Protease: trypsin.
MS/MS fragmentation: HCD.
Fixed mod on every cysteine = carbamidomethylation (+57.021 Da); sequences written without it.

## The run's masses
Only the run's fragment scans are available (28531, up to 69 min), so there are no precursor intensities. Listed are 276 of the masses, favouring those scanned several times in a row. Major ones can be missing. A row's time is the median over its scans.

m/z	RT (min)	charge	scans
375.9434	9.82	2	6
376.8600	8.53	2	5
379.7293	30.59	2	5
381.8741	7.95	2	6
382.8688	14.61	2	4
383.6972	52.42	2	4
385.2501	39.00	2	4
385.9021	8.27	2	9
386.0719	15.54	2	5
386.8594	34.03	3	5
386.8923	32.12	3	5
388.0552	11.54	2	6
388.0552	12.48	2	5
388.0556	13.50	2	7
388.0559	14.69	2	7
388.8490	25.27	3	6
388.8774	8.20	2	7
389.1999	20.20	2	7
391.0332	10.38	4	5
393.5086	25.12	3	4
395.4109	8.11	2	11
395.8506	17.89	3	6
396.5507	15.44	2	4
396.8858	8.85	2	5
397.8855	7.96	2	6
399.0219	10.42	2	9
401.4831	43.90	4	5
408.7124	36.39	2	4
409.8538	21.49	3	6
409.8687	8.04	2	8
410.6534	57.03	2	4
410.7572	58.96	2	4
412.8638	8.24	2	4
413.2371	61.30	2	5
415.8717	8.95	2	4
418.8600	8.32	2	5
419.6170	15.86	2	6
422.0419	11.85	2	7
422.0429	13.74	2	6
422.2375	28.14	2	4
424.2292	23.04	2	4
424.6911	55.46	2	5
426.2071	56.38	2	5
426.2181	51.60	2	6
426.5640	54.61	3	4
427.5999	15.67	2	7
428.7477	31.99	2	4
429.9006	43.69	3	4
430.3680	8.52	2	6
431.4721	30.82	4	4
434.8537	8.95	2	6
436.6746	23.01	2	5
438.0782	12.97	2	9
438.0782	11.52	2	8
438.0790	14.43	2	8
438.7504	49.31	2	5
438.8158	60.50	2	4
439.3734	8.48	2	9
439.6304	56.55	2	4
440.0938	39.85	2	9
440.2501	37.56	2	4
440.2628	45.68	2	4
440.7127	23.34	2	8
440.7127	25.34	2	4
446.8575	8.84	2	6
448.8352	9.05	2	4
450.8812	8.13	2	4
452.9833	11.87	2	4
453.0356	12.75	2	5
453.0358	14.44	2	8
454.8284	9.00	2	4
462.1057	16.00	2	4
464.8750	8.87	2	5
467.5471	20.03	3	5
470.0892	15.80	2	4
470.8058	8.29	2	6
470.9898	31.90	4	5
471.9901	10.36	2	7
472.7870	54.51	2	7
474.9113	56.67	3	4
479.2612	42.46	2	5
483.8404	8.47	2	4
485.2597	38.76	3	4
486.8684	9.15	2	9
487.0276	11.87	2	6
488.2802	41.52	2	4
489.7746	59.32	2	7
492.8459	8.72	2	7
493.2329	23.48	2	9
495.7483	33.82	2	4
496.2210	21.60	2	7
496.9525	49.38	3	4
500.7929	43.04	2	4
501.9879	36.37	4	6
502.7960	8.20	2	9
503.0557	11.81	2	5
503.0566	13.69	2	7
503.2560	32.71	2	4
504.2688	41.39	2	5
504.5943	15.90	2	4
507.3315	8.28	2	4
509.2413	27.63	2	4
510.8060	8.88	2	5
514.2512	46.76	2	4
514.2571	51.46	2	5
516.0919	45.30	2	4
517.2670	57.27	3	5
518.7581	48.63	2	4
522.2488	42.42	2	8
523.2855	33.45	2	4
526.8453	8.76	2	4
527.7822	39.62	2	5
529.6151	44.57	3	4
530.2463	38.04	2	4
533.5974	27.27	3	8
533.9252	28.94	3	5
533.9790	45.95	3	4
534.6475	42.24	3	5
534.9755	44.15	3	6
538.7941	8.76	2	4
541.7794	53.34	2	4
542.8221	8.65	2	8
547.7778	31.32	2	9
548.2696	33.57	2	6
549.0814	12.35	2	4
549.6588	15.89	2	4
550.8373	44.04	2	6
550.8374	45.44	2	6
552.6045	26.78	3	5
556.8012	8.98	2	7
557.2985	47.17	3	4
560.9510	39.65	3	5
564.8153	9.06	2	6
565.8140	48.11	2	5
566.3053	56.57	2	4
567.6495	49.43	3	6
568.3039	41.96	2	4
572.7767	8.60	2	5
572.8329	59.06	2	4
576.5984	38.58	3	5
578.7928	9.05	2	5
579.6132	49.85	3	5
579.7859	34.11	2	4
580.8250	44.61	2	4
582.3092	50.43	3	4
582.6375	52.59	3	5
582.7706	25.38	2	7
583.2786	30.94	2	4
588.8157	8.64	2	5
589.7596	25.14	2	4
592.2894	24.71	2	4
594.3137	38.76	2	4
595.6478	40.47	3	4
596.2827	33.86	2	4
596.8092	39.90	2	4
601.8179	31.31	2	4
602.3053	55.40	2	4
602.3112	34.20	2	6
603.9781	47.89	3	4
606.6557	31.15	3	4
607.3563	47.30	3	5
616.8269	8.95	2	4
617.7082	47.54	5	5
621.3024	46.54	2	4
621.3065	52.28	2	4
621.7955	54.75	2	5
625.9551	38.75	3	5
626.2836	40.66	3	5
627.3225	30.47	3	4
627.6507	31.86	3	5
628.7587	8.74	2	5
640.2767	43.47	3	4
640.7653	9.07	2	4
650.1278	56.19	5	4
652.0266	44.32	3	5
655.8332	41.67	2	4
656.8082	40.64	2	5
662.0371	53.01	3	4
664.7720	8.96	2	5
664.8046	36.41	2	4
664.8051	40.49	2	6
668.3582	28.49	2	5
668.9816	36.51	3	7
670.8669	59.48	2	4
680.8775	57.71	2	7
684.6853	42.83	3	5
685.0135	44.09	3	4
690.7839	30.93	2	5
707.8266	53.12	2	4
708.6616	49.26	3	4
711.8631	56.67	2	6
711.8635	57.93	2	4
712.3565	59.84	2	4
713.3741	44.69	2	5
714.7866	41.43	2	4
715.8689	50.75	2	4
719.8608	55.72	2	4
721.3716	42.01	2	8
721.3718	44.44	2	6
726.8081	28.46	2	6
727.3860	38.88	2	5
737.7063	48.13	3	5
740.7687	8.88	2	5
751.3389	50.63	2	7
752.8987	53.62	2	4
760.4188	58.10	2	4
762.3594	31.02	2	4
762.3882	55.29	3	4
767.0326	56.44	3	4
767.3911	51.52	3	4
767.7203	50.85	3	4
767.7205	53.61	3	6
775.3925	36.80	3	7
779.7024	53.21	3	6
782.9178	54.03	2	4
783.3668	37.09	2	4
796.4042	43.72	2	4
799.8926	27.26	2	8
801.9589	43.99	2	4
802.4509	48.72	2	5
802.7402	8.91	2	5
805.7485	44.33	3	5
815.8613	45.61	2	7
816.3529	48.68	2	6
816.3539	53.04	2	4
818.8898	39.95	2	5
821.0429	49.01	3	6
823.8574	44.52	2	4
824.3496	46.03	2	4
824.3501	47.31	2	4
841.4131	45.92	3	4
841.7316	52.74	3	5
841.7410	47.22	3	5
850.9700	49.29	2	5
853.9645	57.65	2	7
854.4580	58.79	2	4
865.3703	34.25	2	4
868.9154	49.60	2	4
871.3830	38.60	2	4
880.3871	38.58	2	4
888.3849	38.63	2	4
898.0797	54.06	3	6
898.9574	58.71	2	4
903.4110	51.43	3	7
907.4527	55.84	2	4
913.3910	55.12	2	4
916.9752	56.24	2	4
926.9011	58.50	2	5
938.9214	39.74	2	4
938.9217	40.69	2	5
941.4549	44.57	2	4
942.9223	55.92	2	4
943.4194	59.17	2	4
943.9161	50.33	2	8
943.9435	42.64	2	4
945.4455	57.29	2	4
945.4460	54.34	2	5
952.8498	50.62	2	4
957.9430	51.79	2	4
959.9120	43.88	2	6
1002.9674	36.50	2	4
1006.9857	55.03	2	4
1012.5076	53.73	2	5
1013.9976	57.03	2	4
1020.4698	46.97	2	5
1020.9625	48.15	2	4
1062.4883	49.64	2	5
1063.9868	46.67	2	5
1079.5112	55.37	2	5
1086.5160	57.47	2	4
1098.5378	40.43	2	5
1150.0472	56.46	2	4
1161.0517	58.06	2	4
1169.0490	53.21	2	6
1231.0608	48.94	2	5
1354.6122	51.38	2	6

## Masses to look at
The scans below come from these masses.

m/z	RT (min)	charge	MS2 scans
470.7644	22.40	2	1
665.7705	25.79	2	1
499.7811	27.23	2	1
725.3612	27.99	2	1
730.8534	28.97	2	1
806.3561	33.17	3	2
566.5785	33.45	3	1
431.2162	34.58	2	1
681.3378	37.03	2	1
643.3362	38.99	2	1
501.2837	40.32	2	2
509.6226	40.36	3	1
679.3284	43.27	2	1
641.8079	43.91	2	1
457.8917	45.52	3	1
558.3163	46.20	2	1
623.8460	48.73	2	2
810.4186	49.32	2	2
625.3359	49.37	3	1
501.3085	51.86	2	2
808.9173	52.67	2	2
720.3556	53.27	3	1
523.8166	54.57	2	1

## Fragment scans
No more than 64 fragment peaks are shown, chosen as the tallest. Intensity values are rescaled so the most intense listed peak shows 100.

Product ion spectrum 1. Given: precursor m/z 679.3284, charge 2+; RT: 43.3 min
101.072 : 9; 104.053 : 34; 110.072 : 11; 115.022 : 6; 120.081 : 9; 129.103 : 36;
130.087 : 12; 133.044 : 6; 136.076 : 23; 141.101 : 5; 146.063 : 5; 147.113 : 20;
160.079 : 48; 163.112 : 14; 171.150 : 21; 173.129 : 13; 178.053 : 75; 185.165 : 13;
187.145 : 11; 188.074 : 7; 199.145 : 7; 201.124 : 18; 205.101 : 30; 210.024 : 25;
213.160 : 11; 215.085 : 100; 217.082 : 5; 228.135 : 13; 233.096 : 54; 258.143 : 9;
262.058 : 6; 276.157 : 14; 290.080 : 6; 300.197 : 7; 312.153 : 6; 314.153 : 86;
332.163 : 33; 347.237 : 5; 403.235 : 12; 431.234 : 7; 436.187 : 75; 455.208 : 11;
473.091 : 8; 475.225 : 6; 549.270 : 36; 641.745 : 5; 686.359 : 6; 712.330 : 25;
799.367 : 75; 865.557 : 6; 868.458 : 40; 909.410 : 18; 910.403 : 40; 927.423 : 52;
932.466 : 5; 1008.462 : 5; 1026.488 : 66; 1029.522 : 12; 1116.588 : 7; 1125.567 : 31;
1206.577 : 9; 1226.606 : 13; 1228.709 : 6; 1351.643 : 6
Interpretation: MTVVQSYICEK, firm, 99%
Explained peaks: 215.09 [b2-H2O+] | 314.15 [b3-H2O+] | 436.19 [y3+] | 799.37 [y6+] | 1026.49 [y8+] | 233.10 [b2+] | 927.42 [y7+] | 910.40 [y7-NH3+] | 549.27 [y4+] | 129.10 [y1-H2O+] | 104.05 [imm. M] | 332.16 [b3+] | 1125.57 [y9+] | 205.10 [a2+] | 712.33 [y5+] | 136.08 [imm. Y] | 171.15 [VV-CO internal] | 147.11 [y1+] | 909.41 [y7-H2O+] | 201.12 [TV internal] | 276.16 [y2+] | 228.14 [VQ internal] | 173.13 [TV-CO internal] | 1226.61 [y10+] | 130.09 [y1-NH3+] | 403.24 [a4+] | 455.21 [y7-H2O++] | 258.14 [y2-H2O+] | 101.07 [imm. Q] | 199.15 [VV internal] | 431.23 [b4+] | 133.04 [imm. C(cam)] | 290.08 [CE internal] | 1008.46 [y8-H2O+]

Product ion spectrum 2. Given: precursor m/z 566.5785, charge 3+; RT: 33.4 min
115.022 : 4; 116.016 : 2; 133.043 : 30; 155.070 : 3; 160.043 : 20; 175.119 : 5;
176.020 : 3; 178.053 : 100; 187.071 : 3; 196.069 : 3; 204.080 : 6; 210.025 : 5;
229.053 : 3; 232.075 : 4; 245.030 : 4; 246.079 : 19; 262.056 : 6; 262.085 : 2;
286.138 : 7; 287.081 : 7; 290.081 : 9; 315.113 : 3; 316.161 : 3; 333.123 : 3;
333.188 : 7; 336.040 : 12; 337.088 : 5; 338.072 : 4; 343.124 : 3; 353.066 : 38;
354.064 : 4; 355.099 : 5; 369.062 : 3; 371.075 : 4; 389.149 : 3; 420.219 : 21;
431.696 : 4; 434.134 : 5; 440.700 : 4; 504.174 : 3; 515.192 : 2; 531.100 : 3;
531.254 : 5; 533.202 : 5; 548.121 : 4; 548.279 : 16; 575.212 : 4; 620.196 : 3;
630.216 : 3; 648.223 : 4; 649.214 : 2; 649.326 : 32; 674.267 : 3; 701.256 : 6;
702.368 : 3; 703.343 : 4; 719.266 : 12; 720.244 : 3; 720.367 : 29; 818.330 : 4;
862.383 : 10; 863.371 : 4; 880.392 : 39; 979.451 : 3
Interpretation: GSCEVDAVCATQSGTR, firm, 99%
Explained peaks: 880.39 [y8+] | 649.33 [y6+] | 133.04 [imm. C(cam)] | 720.37 [y7+] | 420.22 [y4+] | 548.28 [y5+] | 719.27 [b7+] | 862.38 [y8-H2O+] | 290.08 [CE internal] | 287.08 [b3-H2O+] | 286.14 [VDA internal] | 333.19 [y3+] | 701.26 [b7-H2O+] | 204.08 [CA-CO internal] | 175.12 [y1+] | 531.25 [y5-NH3+] | 533.20 [b5+] | 434.13 [b4+] | 232.08 [CA internal] | 440.70 [y8++] | 863.37 [y8-NH3+] | 431.70 [y8-H2O++] | 818.33 [b8+] | 648.22 [b6+] | 333.12 [CAT internal] | 389.15 [CEV internal] | 504.17 [CEVD internal] | 630.22 [b6-H2O+] | 315.11 [CAT-H2O internal] | 316.16 [y3-NH3+] | 187.07 [DA internal] | 515.19 [b5-H2O+] | 262.09 [CE-CO internal]

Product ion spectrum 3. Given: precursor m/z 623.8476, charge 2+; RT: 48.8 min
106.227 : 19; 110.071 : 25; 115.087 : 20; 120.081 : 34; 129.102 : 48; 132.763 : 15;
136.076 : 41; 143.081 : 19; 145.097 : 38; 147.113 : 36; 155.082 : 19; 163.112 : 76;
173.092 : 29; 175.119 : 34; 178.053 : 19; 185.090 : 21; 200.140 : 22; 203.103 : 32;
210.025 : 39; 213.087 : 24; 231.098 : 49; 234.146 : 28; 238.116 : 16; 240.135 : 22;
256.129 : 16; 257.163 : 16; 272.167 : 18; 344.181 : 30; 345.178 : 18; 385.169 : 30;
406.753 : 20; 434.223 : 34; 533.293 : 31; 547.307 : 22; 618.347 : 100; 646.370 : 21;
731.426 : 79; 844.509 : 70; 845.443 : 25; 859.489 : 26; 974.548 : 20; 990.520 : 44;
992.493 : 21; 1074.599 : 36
Interpretation: ATTELLALAESK, firm, 99%
Explained peaks: 618.35 [y6+] | 731.43 [y7+] | 844.51 [y8+] | 129.10 [y1-H2O+] | 145.10 [a2+] | 147.11 [y1+] | 1074.60 [y10+] | 434.22 [y4+] | 344.18 [TEL internal] | 385.17 [b4-H2O+] | 173.09 [b2+] | 234.15 [y2+] | 547.31 [y5+] | 155.08 [b2-H2O+] | 345.18 [y3-H2O+] | 256.13 [b3-H2O+]

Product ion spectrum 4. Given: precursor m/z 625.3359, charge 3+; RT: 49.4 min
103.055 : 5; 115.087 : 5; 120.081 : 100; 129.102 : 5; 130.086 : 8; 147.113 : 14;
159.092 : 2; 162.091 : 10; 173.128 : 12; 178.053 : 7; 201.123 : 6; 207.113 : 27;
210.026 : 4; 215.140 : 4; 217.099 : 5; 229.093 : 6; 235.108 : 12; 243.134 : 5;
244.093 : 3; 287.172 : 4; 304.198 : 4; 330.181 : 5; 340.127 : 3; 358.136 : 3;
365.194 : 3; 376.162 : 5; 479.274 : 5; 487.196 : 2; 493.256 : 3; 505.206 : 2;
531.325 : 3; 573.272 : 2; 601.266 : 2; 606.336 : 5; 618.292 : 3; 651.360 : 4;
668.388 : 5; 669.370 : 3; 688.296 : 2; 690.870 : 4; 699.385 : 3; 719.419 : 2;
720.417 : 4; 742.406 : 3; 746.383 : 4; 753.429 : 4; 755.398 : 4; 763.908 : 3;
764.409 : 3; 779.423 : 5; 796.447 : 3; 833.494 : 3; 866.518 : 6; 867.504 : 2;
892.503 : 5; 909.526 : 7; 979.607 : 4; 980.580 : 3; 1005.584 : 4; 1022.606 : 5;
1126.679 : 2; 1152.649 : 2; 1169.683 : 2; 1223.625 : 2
Interpretation: FSLENNFLLQHNIR[+0.9840]K, good, 90%
Explained peaks: 120.08 [imm. F] | 207.11 [a2+] | 147.11 [y1+] | 173.13 [SL-CO internal] | 235.11 [b2+] | 130.09 [y1-NH3+] | 909.53 [y7+] | 229.09 [NN internal] | 201.12 [SL internal] | 892.50 [y7-NH3+] | 376.16 [NNF internal] | 668.39 [y5+] | 330.18 [b3-H2O+] | 779.42 [y6-NH3+] | 217.10 [b2-H2O+] | 243.13 [LE internal] | 129.10 [y1-H2O+] | 1022.61 [y8+] | 215.14 [LE-CO internal] | 304.20 [y2+] | 651.36 [y5-NH3+] | 755.40 [y12-NH3++] | 1005.58 [y8-NH3+] | 287.17 [y2-NH3+] | 690.87 [y11-NH3++] | 764.41 [y12++ iso1] | 340.13 [ENN-H2O internal] | 796.45 [y6+] | 531.33 [y4+] | 493.26 [LQHN internal] | 244.09 [EN internal] | 358.14 [ENN internal] | 763.91 [y12++] | 365.19 [HNI internal] | 699.39 [y11++] | 573.27 [b5-H2O+] | 505.21 [ENNF internal] | 1152.65 [y9-NH3+] | 688.30 [b6-NH3+] | 1169.68 [y9+]

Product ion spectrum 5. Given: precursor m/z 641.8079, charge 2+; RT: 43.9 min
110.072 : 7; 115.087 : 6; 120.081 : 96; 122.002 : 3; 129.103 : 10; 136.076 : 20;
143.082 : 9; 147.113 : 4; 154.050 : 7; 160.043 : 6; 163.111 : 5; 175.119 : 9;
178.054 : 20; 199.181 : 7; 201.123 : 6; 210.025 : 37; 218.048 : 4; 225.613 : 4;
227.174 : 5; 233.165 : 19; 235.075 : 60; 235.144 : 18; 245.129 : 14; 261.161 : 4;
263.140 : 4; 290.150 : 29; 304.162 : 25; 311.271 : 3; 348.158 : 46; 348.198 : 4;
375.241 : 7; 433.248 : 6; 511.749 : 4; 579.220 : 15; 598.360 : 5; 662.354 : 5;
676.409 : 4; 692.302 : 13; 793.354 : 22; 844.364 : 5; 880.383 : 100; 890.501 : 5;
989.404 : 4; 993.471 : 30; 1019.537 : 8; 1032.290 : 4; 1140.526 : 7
Interpretation: AAFISTICDER, firm, 99%
Explained peaks: 880.38 [y7+] | 120.08 [imm. F] | 993.47 [y8+] | 290.15 [b3+] | 304.16 [y2+] | 793.35 [y6+] | 233.17 [FI-CO internal] | 579.22 [y4+] | 692.30 [y5+] | 175.12 [y1+] | 143.08 [b2+] | 115.09 [a2+] | 201.12 [IS internal] | 261.16 [FI internal]

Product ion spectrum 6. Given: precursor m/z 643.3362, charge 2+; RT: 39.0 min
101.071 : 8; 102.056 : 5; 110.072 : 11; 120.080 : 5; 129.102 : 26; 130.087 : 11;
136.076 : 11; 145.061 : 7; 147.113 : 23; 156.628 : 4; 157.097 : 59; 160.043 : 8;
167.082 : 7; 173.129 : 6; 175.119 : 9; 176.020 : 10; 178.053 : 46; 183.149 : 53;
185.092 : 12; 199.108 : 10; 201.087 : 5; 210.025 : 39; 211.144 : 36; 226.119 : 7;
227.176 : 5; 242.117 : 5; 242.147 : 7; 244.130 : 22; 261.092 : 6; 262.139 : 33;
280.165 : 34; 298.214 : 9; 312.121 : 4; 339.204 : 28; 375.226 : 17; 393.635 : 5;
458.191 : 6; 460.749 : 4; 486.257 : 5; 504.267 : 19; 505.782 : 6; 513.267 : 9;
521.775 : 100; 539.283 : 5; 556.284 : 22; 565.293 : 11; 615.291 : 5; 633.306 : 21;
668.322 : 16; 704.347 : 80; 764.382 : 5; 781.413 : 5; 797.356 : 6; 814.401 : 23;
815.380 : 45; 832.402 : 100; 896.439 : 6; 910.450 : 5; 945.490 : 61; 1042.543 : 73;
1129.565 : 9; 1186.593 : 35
Interpretation: VGSPLQAEEIDK, firm, 99%
Explained peaks: 521.78 [y9++] | 832.40 [y7+] | 704.35 [y6+] | 1042.54 [y9+] | 945.49 [y8+] | 157.10 [b2+] | 183.15 [PL-CO internal] | 815.38 [y7-NH3+] | 211.14 [PL internal] | 1186.59 [y11+] | 262.14 [y2+] | 339.20 [PLQ internal] | 129.10 [a2+] | 814.40 [y7-H2O+] | 147.11 [y1+] | 244.13 [b3+] | 556.28 [y10-H2O++] | 633.31 [y5+] | 504.27 [y4+] | 375.23 [y3+] | 668.32 [PLQAEE internal] | 185.09 [SP internal] | 565.29 [y10++] | 130.09 [y1-NH3+] | 513.27 [y9-NH3++] | 1129.57 [y10+] | 101.07 [imm. Q] | 226.12 [b3-H2O+] | 145.06 [GS internal] | 167.08 [SP-H2O internal] | 458.19 [QAEE internal] | 486.26 [y4-H2O+] | 539.28 [PLQAE internal] | 102.06 [imm. E] | 201.09 [AE internal]

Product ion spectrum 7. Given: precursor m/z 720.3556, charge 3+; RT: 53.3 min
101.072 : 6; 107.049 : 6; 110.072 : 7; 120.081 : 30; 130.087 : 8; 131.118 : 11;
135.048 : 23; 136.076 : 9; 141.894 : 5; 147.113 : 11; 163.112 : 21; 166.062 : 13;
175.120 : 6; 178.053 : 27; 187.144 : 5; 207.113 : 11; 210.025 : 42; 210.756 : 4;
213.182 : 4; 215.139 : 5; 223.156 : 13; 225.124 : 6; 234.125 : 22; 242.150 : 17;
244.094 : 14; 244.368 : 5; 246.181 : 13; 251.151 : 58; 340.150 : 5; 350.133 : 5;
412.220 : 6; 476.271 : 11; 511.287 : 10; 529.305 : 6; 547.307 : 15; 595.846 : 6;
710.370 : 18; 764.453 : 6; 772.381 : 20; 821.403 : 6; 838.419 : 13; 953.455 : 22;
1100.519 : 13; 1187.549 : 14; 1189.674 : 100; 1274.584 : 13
Interpretation: LQTSVQDLSSFDQYATEVK, firm, 99%
Explained peaks: 120.08 [imm. F] | 953.46 [y8+] | 772.38 [b7+] | 710.37 [y6+] | 242.15 [b2+] | 547.31 [y5+] | 1187.55 [y10+] | 246.18 [y2+] | 1100.52 [y9+] | 1274.58 [y11+] | 838.42 [y7+] | 147.11 [y1+] | 476.27 [y4+] | 511.29 [b5-H2O+] | 136.08 [imm. Y] | 130.09 [y1-NH3+] | 821.40 [y7-NH3+] | 101.07 [imm. Q] | 225.12 [b2-NH3+] | 412.22 [b4-H2O+] | 350.13 [SFD internal]

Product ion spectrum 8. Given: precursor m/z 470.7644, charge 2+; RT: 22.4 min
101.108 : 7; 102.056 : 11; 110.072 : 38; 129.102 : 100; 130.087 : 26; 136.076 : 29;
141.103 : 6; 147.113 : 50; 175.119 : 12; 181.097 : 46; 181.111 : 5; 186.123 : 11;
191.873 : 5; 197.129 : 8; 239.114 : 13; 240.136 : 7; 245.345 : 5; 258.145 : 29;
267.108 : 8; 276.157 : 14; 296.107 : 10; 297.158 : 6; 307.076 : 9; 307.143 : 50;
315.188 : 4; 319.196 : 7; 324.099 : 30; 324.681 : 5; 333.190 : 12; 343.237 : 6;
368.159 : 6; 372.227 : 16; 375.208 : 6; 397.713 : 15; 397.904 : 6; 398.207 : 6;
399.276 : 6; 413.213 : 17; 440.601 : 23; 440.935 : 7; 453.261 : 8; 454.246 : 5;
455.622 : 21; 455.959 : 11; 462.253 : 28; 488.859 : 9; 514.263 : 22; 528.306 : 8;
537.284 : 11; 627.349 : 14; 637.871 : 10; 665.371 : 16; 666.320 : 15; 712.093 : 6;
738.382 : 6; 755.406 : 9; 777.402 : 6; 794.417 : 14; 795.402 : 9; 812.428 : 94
Interpretation: KGQLTHEK, firm, 99%
Explained peaks: 129.10 [y1-H2O+] | 812.43 [y7+] | 147.11 [y1+] | 110.07 [imm. H] | 258.15 [y2-H2O+] | 462.25 [p-NH3++] | 130.09 [y1-NH3+] | 514.26 [y4+] | 413.21 [y3+] | 665.37 [b6+] | 397.71 [b7++] | 276.16 [y2+] | 794.42 [b7+] | 627.35 [y5+] | 239.11 [TH internal] | 333.19 [b6++] | 186.12 [b2+] | 102.06 [imm. E] | 755.41 [y6+] | 795.40 [y7-NH3+] | 267.11 [HE internal] | 528.31 [b5+] | 101.11 [a1+] | 297.16 [b3-NH3+] | 777.40 [b7-NH3+] | 738.38 [y6-NH3+] | 368.16 [THE internal] | 398.21 [y7-NH3++] | 324.68 [b6-NH3++]

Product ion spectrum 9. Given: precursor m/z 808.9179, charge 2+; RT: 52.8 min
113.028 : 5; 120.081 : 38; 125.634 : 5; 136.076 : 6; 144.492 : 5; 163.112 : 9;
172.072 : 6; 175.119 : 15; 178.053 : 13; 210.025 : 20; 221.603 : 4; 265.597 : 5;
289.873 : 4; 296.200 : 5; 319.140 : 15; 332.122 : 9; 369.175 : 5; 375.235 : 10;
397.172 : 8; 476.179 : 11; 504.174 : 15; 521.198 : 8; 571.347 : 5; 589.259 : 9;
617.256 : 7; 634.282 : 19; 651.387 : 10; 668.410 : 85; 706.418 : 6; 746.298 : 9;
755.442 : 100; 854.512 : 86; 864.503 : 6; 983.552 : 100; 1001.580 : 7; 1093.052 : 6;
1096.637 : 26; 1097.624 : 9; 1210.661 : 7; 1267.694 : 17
Interpretation: DSFGNLEVSPPVTVR, firm, 99%
Explained peaks: 755.44 [y7+] | 983.55 [y9+] | 854.51 [y8+] | 668.41 [y6+] | 120.08 [imm. F] | 1096.64 [y10+] | 634.28 [b6+] | 1267.69 [y12+] | 504.17 [b5-NH3+] | 319.14 [FGN internal] | 175.12 [y1+] | 375.24 [y3+] | 651.39 [y6-NH3+] | 332.12 [b3-H2O+] | 746.30 [b7-NH3+] | 521.20 [b5+] | 617.26 [b6-NH3+] | 172.07 [GN internal]

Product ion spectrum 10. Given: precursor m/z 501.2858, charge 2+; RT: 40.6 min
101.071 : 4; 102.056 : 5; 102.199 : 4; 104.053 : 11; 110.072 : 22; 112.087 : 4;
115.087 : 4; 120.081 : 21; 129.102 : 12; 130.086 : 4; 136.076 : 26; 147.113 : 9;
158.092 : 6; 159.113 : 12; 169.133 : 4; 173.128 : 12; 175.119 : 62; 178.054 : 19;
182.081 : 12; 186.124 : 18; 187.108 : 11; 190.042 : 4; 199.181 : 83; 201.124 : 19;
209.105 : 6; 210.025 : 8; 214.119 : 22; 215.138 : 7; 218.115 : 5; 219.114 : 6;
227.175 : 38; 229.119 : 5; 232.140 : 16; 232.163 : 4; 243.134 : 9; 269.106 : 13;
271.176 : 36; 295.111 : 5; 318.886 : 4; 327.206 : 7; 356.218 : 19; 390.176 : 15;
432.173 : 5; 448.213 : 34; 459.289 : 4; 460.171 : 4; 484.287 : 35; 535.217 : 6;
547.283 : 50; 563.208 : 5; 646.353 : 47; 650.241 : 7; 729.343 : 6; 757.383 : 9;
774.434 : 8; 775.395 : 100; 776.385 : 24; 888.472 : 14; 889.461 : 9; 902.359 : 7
Interpretation: LLEVVSEGR, firm, 99%
Explained peaks: 775.40 [y7+] | 199.18 [a2+] | 175.12 [y1+] | 547.28 [y5+] | 646.35 [y6+] | 227.18 [b2+] | 448.21 [y4+] | 201.12 [EV-CO internal] | 356.22 [b3+] | 232.14 [y2+] | 888.47 [y8+] | 159.11 [VS-CO internal] | 187.11 [VS internal] | 243.13 [LE internal] | 757.38 [y7-H2O+] | 215.14 [LE-CO internal] | 158.09 [y1-NH3+] | 102.06 [imm. E] | 229.12 [EV internal] | 112.09 [imm. R-NH3]

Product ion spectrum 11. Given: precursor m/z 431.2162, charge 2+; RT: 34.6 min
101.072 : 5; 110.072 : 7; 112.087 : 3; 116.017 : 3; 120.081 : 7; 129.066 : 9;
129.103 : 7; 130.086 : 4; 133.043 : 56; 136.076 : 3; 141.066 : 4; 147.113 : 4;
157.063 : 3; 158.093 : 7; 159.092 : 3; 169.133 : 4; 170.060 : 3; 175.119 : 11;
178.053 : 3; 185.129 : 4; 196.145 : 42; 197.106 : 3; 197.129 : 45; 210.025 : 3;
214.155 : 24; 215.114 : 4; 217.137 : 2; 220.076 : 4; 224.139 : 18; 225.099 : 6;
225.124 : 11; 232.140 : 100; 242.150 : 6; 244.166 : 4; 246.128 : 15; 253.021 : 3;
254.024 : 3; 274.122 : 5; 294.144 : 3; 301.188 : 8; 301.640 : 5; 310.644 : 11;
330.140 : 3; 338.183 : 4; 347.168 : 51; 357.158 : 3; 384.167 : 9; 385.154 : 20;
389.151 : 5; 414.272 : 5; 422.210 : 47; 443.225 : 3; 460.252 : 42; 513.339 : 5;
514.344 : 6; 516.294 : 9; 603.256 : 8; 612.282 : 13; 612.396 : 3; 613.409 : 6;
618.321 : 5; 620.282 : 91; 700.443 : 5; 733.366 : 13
Interpretation: QLCLDGR, firm, 99%
Explained peaks: 232.14 [y2+] | 620.28 [y5+] | 133.04 [imm. C(cam)] | 347.17 [y3+] | 422.21 [p-H2O++] | 460.25 [y4+] | 214.16 [a2+] | 385.15 [b3-NH3+] | 224.14 [b2-H2O+] | 246.13 [LC-CO internal] | 733.37 [y6+] | 612.28 [b5-H2O+] | 225.12 [b2-NH3+] | 310.64 [y5++] | 175.12 [y1+] | 384.17 [b3-H2O+] | 603.26 [y5-NH3+] | 158.09 [y1-NH3+] | 242.15 [b2+] | 389.15 [CLD internal] | 274.12 [LC internal] | 301.64 [y5-H2O++] | 101.07 [a1+] | 215.11 [y2-NH3+] | 330.14 [y3-NH3+] | 112.09 [imm. R-NH3] | 443.23 [y4-NH3+]

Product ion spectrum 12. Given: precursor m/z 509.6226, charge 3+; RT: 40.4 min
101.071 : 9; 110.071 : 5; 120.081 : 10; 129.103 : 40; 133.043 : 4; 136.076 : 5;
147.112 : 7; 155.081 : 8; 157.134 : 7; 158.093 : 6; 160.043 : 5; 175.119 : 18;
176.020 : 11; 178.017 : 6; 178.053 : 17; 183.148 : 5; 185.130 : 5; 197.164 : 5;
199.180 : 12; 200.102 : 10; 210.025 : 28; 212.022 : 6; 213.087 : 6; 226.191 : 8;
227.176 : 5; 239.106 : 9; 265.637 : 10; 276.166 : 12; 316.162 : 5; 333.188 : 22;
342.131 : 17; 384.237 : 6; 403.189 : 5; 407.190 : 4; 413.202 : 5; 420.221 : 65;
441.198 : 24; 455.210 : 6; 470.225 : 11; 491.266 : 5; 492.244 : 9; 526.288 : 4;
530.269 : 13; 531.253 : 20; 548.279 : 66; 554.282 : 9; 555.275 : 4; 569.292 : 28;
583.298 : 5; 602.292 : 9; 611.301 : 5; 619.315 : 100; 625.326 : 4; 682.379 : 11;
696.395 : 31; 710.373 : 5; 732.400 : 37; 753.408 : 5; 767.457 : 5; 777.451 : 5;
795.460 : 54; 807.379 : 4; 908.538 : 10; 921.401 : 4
Interpretation: LLKPDEVLAQSGTR, firm, 99%
Explained peaks: 619.32 [y6+] | 548.28 [y5+] | 420.22 [y4+] | 795.46 [b7+] | 732.40 [y7+] | 696.40 [b6+] | 441.20 [PDEV internal] | 333.19 [y3+] | 531.25 [y5-NH3+] | 175.12 [y1+] | 342.13 [PDE internal] | 530.27 [y5-H2O+] | 199.18 [a2+] | 276.17 [y2+] | 470.23 [KPDE internal] | 200.10 [AQ internal] | 908.54 [b8+] | 265.64 [y5-H2O++] | 554.28 [PDEVL internal] | 602.29 [y6-NH3+] | 101.07 [imm. Q] | 157.13 [LA-CO internal] | 158.09 [y1-NH3+] | 213.09 [PD internal] | 185.13 [LA internal] | 227.18 [b2+] | 777.45 [b7-H2O+] | 403.19 [y4-NH3+] | 316.16 [y3-NH3+]

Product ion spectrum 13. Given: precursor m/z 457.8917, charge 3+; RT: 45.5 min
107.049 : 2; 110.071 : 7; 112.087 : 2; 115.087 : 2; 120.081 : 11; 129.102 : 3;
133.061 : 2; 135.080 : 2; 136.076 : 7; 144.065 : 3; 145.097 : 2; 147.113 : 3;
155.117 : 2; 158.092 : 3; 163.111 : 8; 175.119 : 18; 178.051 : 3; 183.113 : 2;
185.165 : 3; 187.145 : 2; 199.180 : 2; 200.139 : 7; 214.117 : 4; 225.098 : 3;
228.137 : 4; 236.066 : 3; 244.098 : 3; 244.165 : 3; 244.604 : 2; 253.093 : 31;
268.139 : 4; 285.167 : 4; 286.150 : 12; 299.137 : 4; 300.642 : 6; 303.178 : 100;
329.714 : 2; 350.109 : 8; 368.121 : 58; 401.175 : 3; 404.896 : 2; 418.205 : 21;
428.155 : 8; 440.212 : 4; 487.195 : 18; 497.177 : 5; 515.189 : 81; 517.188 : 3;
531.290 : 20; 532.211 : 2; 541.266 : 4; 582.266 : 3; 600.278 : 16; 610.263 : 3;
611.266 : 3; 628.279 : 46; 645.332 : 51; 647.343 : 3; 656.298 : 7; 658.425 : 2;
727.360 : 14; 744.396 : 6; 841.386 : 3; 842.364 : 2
Interpretation: DHDFIVNLDQR, firm, 99%
Explained peaks: 303.18 [y2+] | 515.19 [b4+] | 368.12 [b3+] | 645.33 [y5+] | 628.28 [b5+] | 253.09 [b2+] | 418.21 [y3+] | 531.29 [y4+] | 487.20 [a4+] | 175.12 [y1+] | 600.28 [a5+] | 286.15 [y2-NH3+] | 120.08 [imm. F] | 350.11 [b3-H2O+] | 110.07 [imm. H] | 200.14 [NL-CO internal] | 744.40 [y6+] | 497.18 [b4-H2O+] | 285.17 [y2-H2O+] | 214.12 [VN internal] | 228.14 [NL internal] | 158.09 [y1-NH3+] | 610.26 [b5-H2O+] | 401.18 [y3-NH3+] | 225.10 [a2+] | 841.39 [b7+] | 112.09 [imm. R-NH3]

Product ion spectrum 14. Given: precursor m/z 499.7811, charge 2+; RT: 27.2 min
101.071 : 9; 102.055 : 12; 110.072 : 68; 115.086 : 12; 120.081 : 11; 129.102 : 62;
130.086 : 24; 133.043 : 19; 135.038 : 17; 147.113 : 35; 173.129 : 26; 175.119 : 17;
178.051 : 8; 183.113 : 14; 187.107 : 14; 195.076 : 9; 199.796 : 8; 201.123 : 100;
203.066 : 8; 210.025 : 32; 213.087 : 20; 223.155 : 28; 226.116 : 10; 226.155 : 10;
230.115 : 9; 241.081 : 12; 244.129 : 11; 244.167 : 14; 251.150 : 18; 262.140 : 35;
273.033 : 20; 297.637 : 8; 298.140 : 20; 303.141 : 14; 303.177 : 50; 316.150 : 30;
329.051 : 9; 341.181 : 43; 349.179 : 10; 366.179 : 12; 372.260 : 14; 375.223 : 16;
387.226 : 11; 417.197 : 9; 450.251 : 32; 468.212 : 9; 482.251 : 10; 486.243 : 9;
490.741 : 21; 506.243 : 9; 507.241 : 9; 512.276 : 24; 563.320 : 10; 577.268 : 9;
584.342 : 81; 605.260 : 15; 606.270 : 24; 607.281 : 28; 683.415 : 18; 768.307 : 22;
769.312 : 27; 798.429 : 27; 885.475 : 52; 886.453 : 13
Interpretation: ISDVPDKPK, firm, 99%
Explained peaks: 201.12 [b2+] | 584.34 [y5+] | 129.10 [y1-H2O+] | 885.48 [y8+] | 341.18 [PDK internal] | 147.11 [y1+] | 316.15 [b3+] | 798.43 [y7+] | 173.13 [a2+] | 512.28 [b5+] | 130.09 [y1-NH3+] | 298.14 [b3-H2O+] | 683.42 [y6+] | 183.11 [b2-H2O+] | 244.17 [y2+] | 372.26 [y3+] | 226.16 [y2-H2O+]

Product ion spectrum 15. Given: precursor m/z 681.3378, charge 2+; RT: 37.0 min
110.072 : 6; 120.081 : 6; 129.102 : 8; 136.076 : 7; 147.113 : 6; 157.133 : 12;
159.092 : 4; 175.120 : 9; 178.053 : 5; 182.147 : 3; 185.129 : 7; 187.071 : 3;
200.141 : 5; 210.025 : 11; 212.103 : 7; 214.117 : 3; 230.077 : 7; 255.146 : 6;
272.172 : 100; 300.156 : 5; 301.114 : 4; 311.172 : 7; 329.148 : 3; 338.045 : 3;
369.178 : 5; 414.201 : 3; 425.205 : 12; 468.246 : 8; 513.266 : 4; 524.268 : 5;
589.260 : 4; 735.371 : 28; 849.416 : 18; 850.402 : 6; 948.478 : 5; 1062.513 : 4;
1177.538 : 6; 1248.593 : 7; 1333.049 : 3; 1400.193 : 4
Interpretation: LADNVNPNVYDK, firm, 99%
Explained peaks: 735.37 [y6+] | 849.42 [y7+] | 425.21 [y3+] | 157.13 [a2+] | 129.10 [y1-H2O+] | 1248.59 [y11+] | 185.13 [b2+] | 311.17 [VNP internal] | 136.08 [imm. Y] | 147.11 [y1+] | 1177.54 [y10+] | 948.48 [y8+] | 524.27 [y4+] | 300.16 [b3+] | 589.26 [PNVYD internal] | 301.11 [ADN internal] | 513.27 [b5+] | 1062.51 [y9+] | 414.20 [b4+] | 329.15 [DNV internal]

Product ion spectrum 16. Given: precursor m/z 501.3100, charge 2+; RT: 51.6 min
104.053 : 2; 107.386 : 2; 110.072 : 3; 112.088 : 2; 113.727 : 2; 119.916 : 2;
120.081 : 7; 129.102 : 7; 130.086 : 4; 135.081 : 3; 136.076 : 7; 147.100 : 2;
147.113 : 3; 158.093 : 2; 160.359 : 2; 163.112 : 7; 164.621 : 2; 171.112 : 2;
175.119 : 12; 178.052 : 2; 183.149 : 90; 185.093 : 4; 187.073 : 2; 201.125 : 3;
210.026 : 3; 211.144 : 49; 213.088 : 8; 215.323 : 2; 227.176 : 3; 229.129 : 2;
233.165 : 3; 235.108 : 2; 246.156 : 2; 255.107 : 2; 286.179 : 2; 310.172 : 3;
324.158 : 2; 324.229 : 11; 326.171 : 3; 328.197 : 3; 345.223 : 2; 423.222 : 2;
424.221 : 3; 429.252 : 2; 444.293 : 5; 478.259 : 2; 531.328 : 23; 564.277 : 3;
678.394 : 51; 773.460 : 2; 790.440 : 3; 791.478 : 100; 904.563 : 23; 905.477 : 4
Interpretation: PILFSVVAR, firm, 99%
Explained peaks: 791.48 [y7+] | 183.15 [a2+] | 678.39 [y6+] | 211.14 [b2+] | 904.56 [y8+] | 531.33 [y5+] | 175.12 [y1+] | 324.23 [b3+] | 120.08 [imm. F] | 444.29 [y4+] | 328.20 [y3-NH3+] | 227.18 [IL internal] | 235.11 [FS internal] | 345.22 [y3+] | 158.09 [y1-NH3+] | 171.11 [VA internal] | 246.16 [y2+] | 286.18 [SVV internal] | 112.09 [imm. R-NH3] | 229.13 [y2-NH3+]

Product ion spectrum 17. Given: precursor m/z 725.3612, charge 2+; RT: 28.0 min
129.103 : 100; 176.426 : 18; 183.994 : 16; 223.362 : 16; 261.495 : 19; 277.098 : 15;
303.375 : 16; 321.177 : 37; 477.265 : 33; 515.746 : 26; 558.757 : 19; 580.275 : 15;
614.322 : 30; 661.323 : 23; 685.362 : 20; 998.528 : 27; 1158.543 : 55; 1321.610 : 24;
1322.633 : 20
Interpretation: KYCAEIAHGVSSK, firm, 99%
Explained peaks: 129.10 [y1-H2O+] | 1158.54 [y11+] | 321.18 [y3+] | 477.27 [y5+] | 614.32 [y6+] | 998.53 [y10+] | 515.75 [b9++] | 1321.61 [y12+] | 661.32 [y12++] | 685.36 [y7+]

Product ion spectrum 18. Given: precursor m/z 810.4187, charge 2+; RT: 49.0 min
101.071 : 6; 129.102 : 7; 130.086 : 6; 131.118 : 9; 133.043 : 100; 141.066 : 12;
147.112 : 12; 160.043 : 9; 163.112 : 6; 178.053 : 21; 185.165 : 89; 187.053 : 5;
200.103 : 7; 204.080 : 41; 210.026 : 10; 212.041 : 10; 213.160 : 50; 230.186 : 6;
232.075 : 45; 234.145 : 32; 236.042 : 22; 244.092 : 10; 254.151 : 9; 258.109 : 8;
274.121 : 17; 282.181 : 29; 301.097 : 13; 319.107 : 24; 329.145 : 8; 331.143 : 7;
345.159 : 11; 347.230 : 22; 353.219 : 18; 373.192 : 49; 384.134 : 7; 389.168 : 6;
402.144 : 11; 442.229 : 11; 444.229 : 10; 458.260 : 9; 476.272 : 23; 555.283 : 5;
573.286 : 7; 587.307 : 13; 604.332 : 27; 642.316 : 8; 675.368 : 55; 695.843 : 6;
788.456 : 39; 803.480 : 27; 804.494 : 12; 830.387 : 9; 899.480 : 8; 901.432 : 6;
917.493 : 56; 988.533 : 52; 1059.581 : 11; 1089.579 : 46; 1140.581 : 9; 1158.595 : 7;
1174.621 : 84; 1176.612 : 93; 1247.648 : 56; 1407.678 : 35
Interpretation: VLCASTAELAQELSK, firm, 99%
Explained peaks: 133.04 [imm. C(cam)] | 1176.61 [y11+] | 185.17 [a2+] | 1247.65 [y12+] | 917.49 [y8+] | 675.37 [y6+] | 988.53 [y9+] | 213.16 [b2+] | 373.19 [b3+] | 1089.58 [y10+] | 232.08 [CA internal] | 204.08 [CA-CO internal] | 788.46 [y7+] | 1407.68 [y13+] | 234.15 [y2+] | 604.33 [y5+] | 319.11 [CAS internal] | 476.27 [y4+] | 347.23 [y3+] | 274.12 [LC internal] | 301.10 [CAS-H2O internal] | 587.31 [y5-NH3+] | 147.11 [y1+] | 345.16 [LCA internal] | 442.23 [ELAQ internal] | 444.23 [b4+] | 458.26 [y4-H2O+] | 329.15 [AQE internal] | 258.11 [QE internal] | 899.48 [y8-H2O+] | 1158.60 [y11-H2O+] | 129.10 [y1-H2O+] | 200.10 [AQ internal] | 101.07 [imm. Q] | 130.09 [y1-NH3+] | 389.17 [STAE internal]

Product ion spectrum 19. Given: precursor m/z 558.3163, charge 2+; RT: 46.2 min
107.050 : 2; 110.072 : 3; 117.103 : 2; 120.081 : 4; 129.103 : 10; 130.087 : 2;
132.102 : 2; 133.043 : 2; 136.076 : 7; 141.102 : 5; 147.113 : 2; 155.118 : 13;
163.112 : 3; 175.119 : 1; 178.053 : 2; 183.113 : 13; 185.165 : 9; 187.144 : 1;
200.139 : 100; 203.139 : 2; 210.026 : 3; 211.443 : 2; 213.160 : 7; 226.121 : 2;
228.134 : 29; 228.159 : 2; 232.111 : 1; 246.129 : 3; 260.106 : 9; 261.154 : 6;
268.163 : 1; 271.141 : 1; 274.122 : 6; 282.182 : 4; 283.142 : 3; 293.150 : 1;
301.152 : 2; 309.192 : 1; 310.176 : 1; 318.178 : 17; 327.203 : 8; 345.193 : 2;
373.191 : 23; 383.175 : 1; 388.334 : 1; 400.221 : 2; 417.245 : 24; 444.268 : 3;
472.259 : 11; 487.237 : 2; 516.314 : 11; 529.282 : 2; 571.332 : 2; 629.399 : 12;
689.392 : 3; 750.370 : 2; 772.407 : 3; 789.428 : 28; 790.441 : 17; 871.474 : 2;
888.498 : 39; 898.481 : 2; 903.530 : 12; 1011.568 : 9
Interpretation: NIVCLVVGNK, firm, 99%
Explained peaks: 200.14 [a2+] | 888.50 [y8+] | 228.13 [b2+] | 789.43 [y7+] | 417.25 [y4+] | 373.19 [IVC internal] | 318.18 [y3+] | 629.40 [y6+] | 516.31 [y5+] | 472.26 [VCLV internal] | 129.10 [y1-H2O+] | 260.11 [VC internal] | 185.17 [IV-CO internal] | 327.20 [b3+] | 213.16 [IV internal] | 274.12 [CL internal] | 261.15 [y2+] | 772.41 [y7-NH3+] | 246.13 [CL-CO internal] | 133.04 [imm. C(cam)] | 400.22 [y4-NH3+] | 147.11 [y1+] | 301.15 [y3-NH3+] | 130.09 [y1-NH3+] | 487.24 [b4+] | 871.47 [y8-NH3+] | 309.19 [b3-H2O+] | 271.14 [VGN internal] | 232.11 [VC-CO internal] | 310.18 [b3-NH3+]

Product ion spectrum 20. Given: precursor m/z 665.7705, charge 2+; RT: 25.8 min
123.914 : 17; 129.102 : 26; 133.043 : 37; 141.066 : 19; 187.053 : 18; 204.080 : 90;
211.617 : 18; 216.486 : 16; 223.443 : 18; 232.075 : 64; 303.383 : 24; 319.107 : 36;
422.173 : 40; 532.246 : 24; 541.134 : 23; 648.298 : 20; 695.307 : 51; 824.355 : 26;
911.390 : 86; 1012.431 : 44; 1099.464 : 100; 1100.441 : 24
Interpretation: CASTSEYNNER, firm, 99%
Explained peaks: 1099.46 [y9+] | 204.08 [a2+] | 911.39 [y7+] | 232.08 [b2+] | 695.31 [y5+] | 1012.43 [y8+] | 133.04 [a1+] | 319.11 [b3+] | 824.36 [y6+] | 532.25 [y4+]

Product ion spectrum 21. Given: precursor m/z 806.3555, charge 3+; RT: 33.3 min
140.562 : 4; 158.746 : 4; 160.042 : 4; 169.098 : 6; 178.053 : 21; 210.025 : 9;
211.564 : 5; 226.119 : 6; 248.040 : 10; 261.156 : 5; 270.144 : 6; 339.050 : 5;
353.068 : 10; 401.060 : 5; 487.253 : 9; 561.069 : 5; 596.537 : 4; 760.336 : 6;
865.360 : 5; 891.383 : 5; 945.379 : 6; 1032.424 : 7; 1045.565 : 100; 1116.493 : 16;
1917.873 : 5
Interpretation: SPTQSNNSESPATPQMN[+0.9840]GTPENK, good, 85%; else anything else, speculative, 15%
Explained peaks: 1116.49 [y10+] | 487.25 [y4+] | 1032.42 [b10+] | 760.34 [y7+] | 270.14 [PAT internal] | 945.38 [b9+] | 891.38 [y8+] | 261.16 [y2+]

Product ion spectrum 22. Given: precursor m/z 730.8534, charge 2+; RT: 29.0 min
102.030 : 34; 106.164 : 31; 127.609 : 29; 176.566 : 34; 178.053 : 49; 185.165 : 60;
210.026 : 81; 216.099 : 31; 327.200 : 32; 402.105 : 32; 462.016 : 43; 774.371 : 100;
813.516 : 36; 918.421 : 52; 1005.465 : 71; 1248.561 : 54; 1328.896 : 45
Interpretation: LVNESGSPTTQDGR, good, 90%
Explained peaks: 774.37 [y7+] | 1005.47 [y10+] | 185.17 [a2+] | 1248.56 [y12+] | 918.42 [y9+] | 327.20 [b3+]

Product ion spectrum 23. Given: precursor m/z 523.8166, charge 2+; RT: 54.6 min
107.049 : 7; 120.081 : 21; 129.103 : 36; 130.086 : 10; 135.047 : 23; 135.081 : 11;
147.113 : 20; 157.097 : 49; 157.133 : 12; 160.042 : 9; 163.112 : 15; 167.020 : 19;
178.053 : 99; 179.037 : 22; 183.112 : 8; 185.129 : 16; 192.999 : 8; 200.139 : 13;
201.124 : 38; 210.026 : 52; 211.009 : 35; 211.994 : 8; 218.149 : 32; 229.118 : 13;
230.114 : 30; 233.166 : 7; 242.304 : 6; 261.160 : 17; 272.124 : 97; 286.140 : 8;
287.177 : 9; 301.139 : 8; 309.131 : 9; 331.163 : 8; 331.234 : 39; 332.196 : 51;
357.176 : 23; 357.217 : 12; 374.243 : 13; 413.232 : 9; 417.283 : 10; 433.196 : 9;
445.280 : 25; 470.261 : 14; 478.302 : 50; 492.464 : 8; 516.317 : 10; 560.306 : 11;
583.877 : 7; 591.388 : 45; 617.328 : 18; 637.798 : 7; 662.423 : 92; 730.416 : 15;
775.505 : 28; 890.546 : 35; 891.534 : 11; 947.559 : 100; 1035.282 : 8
Interpretation: VGDIALFLAK, firm, 99%
Explained peaks: 947.56 [y9+] | 272.12 [b3+] | 662.42 [y6+] | 332.20 [ALF internal] | 478.30 [y4+] | 157.10 [b2+] | 591.39 [y5+] | 331.23 [y3+] | 201.12 [y2-NH3+] | 129.10 [a2+] | 218.15 [y2+] | 775.51 [y7+] | 445.28 [IALF internal] | 357.18 [GDIA internal] | 120.08 [imm. F] | 147.11 [y1+] | 261.16 [LF internal] | 185.13 [IA internal] | 374.24 [LFL internal] | 200.14 [y2-H2O+] | 229.12 [DI internal] | 157.13 [IA-CO internal] | 130.09 [y1-NH3+] | 286.14 [GDI internal] | 233.17 [LF-CO internal]

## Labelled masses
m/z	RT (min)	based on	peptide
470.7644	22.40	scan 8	KGQLTHEK
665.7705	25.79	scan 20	CASTSEYNNER
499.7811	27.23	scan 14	ISDVPDKPK
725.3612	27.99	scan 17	KYCAEIAHGVSSK
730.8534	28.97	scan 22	LVNESGSPTTQDGR
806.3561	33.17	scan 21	SPTQSNNSESPATPQMN[+0.9840]GTPENK
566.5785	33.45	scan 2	GSCEVDAVCATQSGTR
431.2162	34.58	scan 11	QLCLDGR
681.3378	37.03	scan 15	LADNVNPNVYDK
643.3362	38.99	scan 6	VGSPLQAEEIDK
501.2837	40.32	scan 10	LLEVVSEGR
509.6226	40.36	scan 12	LLKPDEVLAQSGTR
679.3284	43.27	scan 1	MTVVQSYICEK
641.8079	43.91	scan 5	AAFISTICDER
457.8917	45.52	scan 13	DHDFIVNLDQR
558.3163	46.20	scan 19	NIVCLVVGNK
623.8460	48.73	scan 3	ATTELLALAESK
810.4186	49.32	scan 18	VLCASTAELAQELSK
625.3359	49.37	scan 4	FSLENNFLLQHNIR[+0.9840]K
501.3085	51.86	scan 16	PILFSVVAR
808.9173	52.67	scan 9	DSFGNLEVSPPVTVR
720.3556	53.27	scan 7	LQTSVQDLSSFDQYATEVK
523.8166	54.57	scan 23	VGDIALFLAK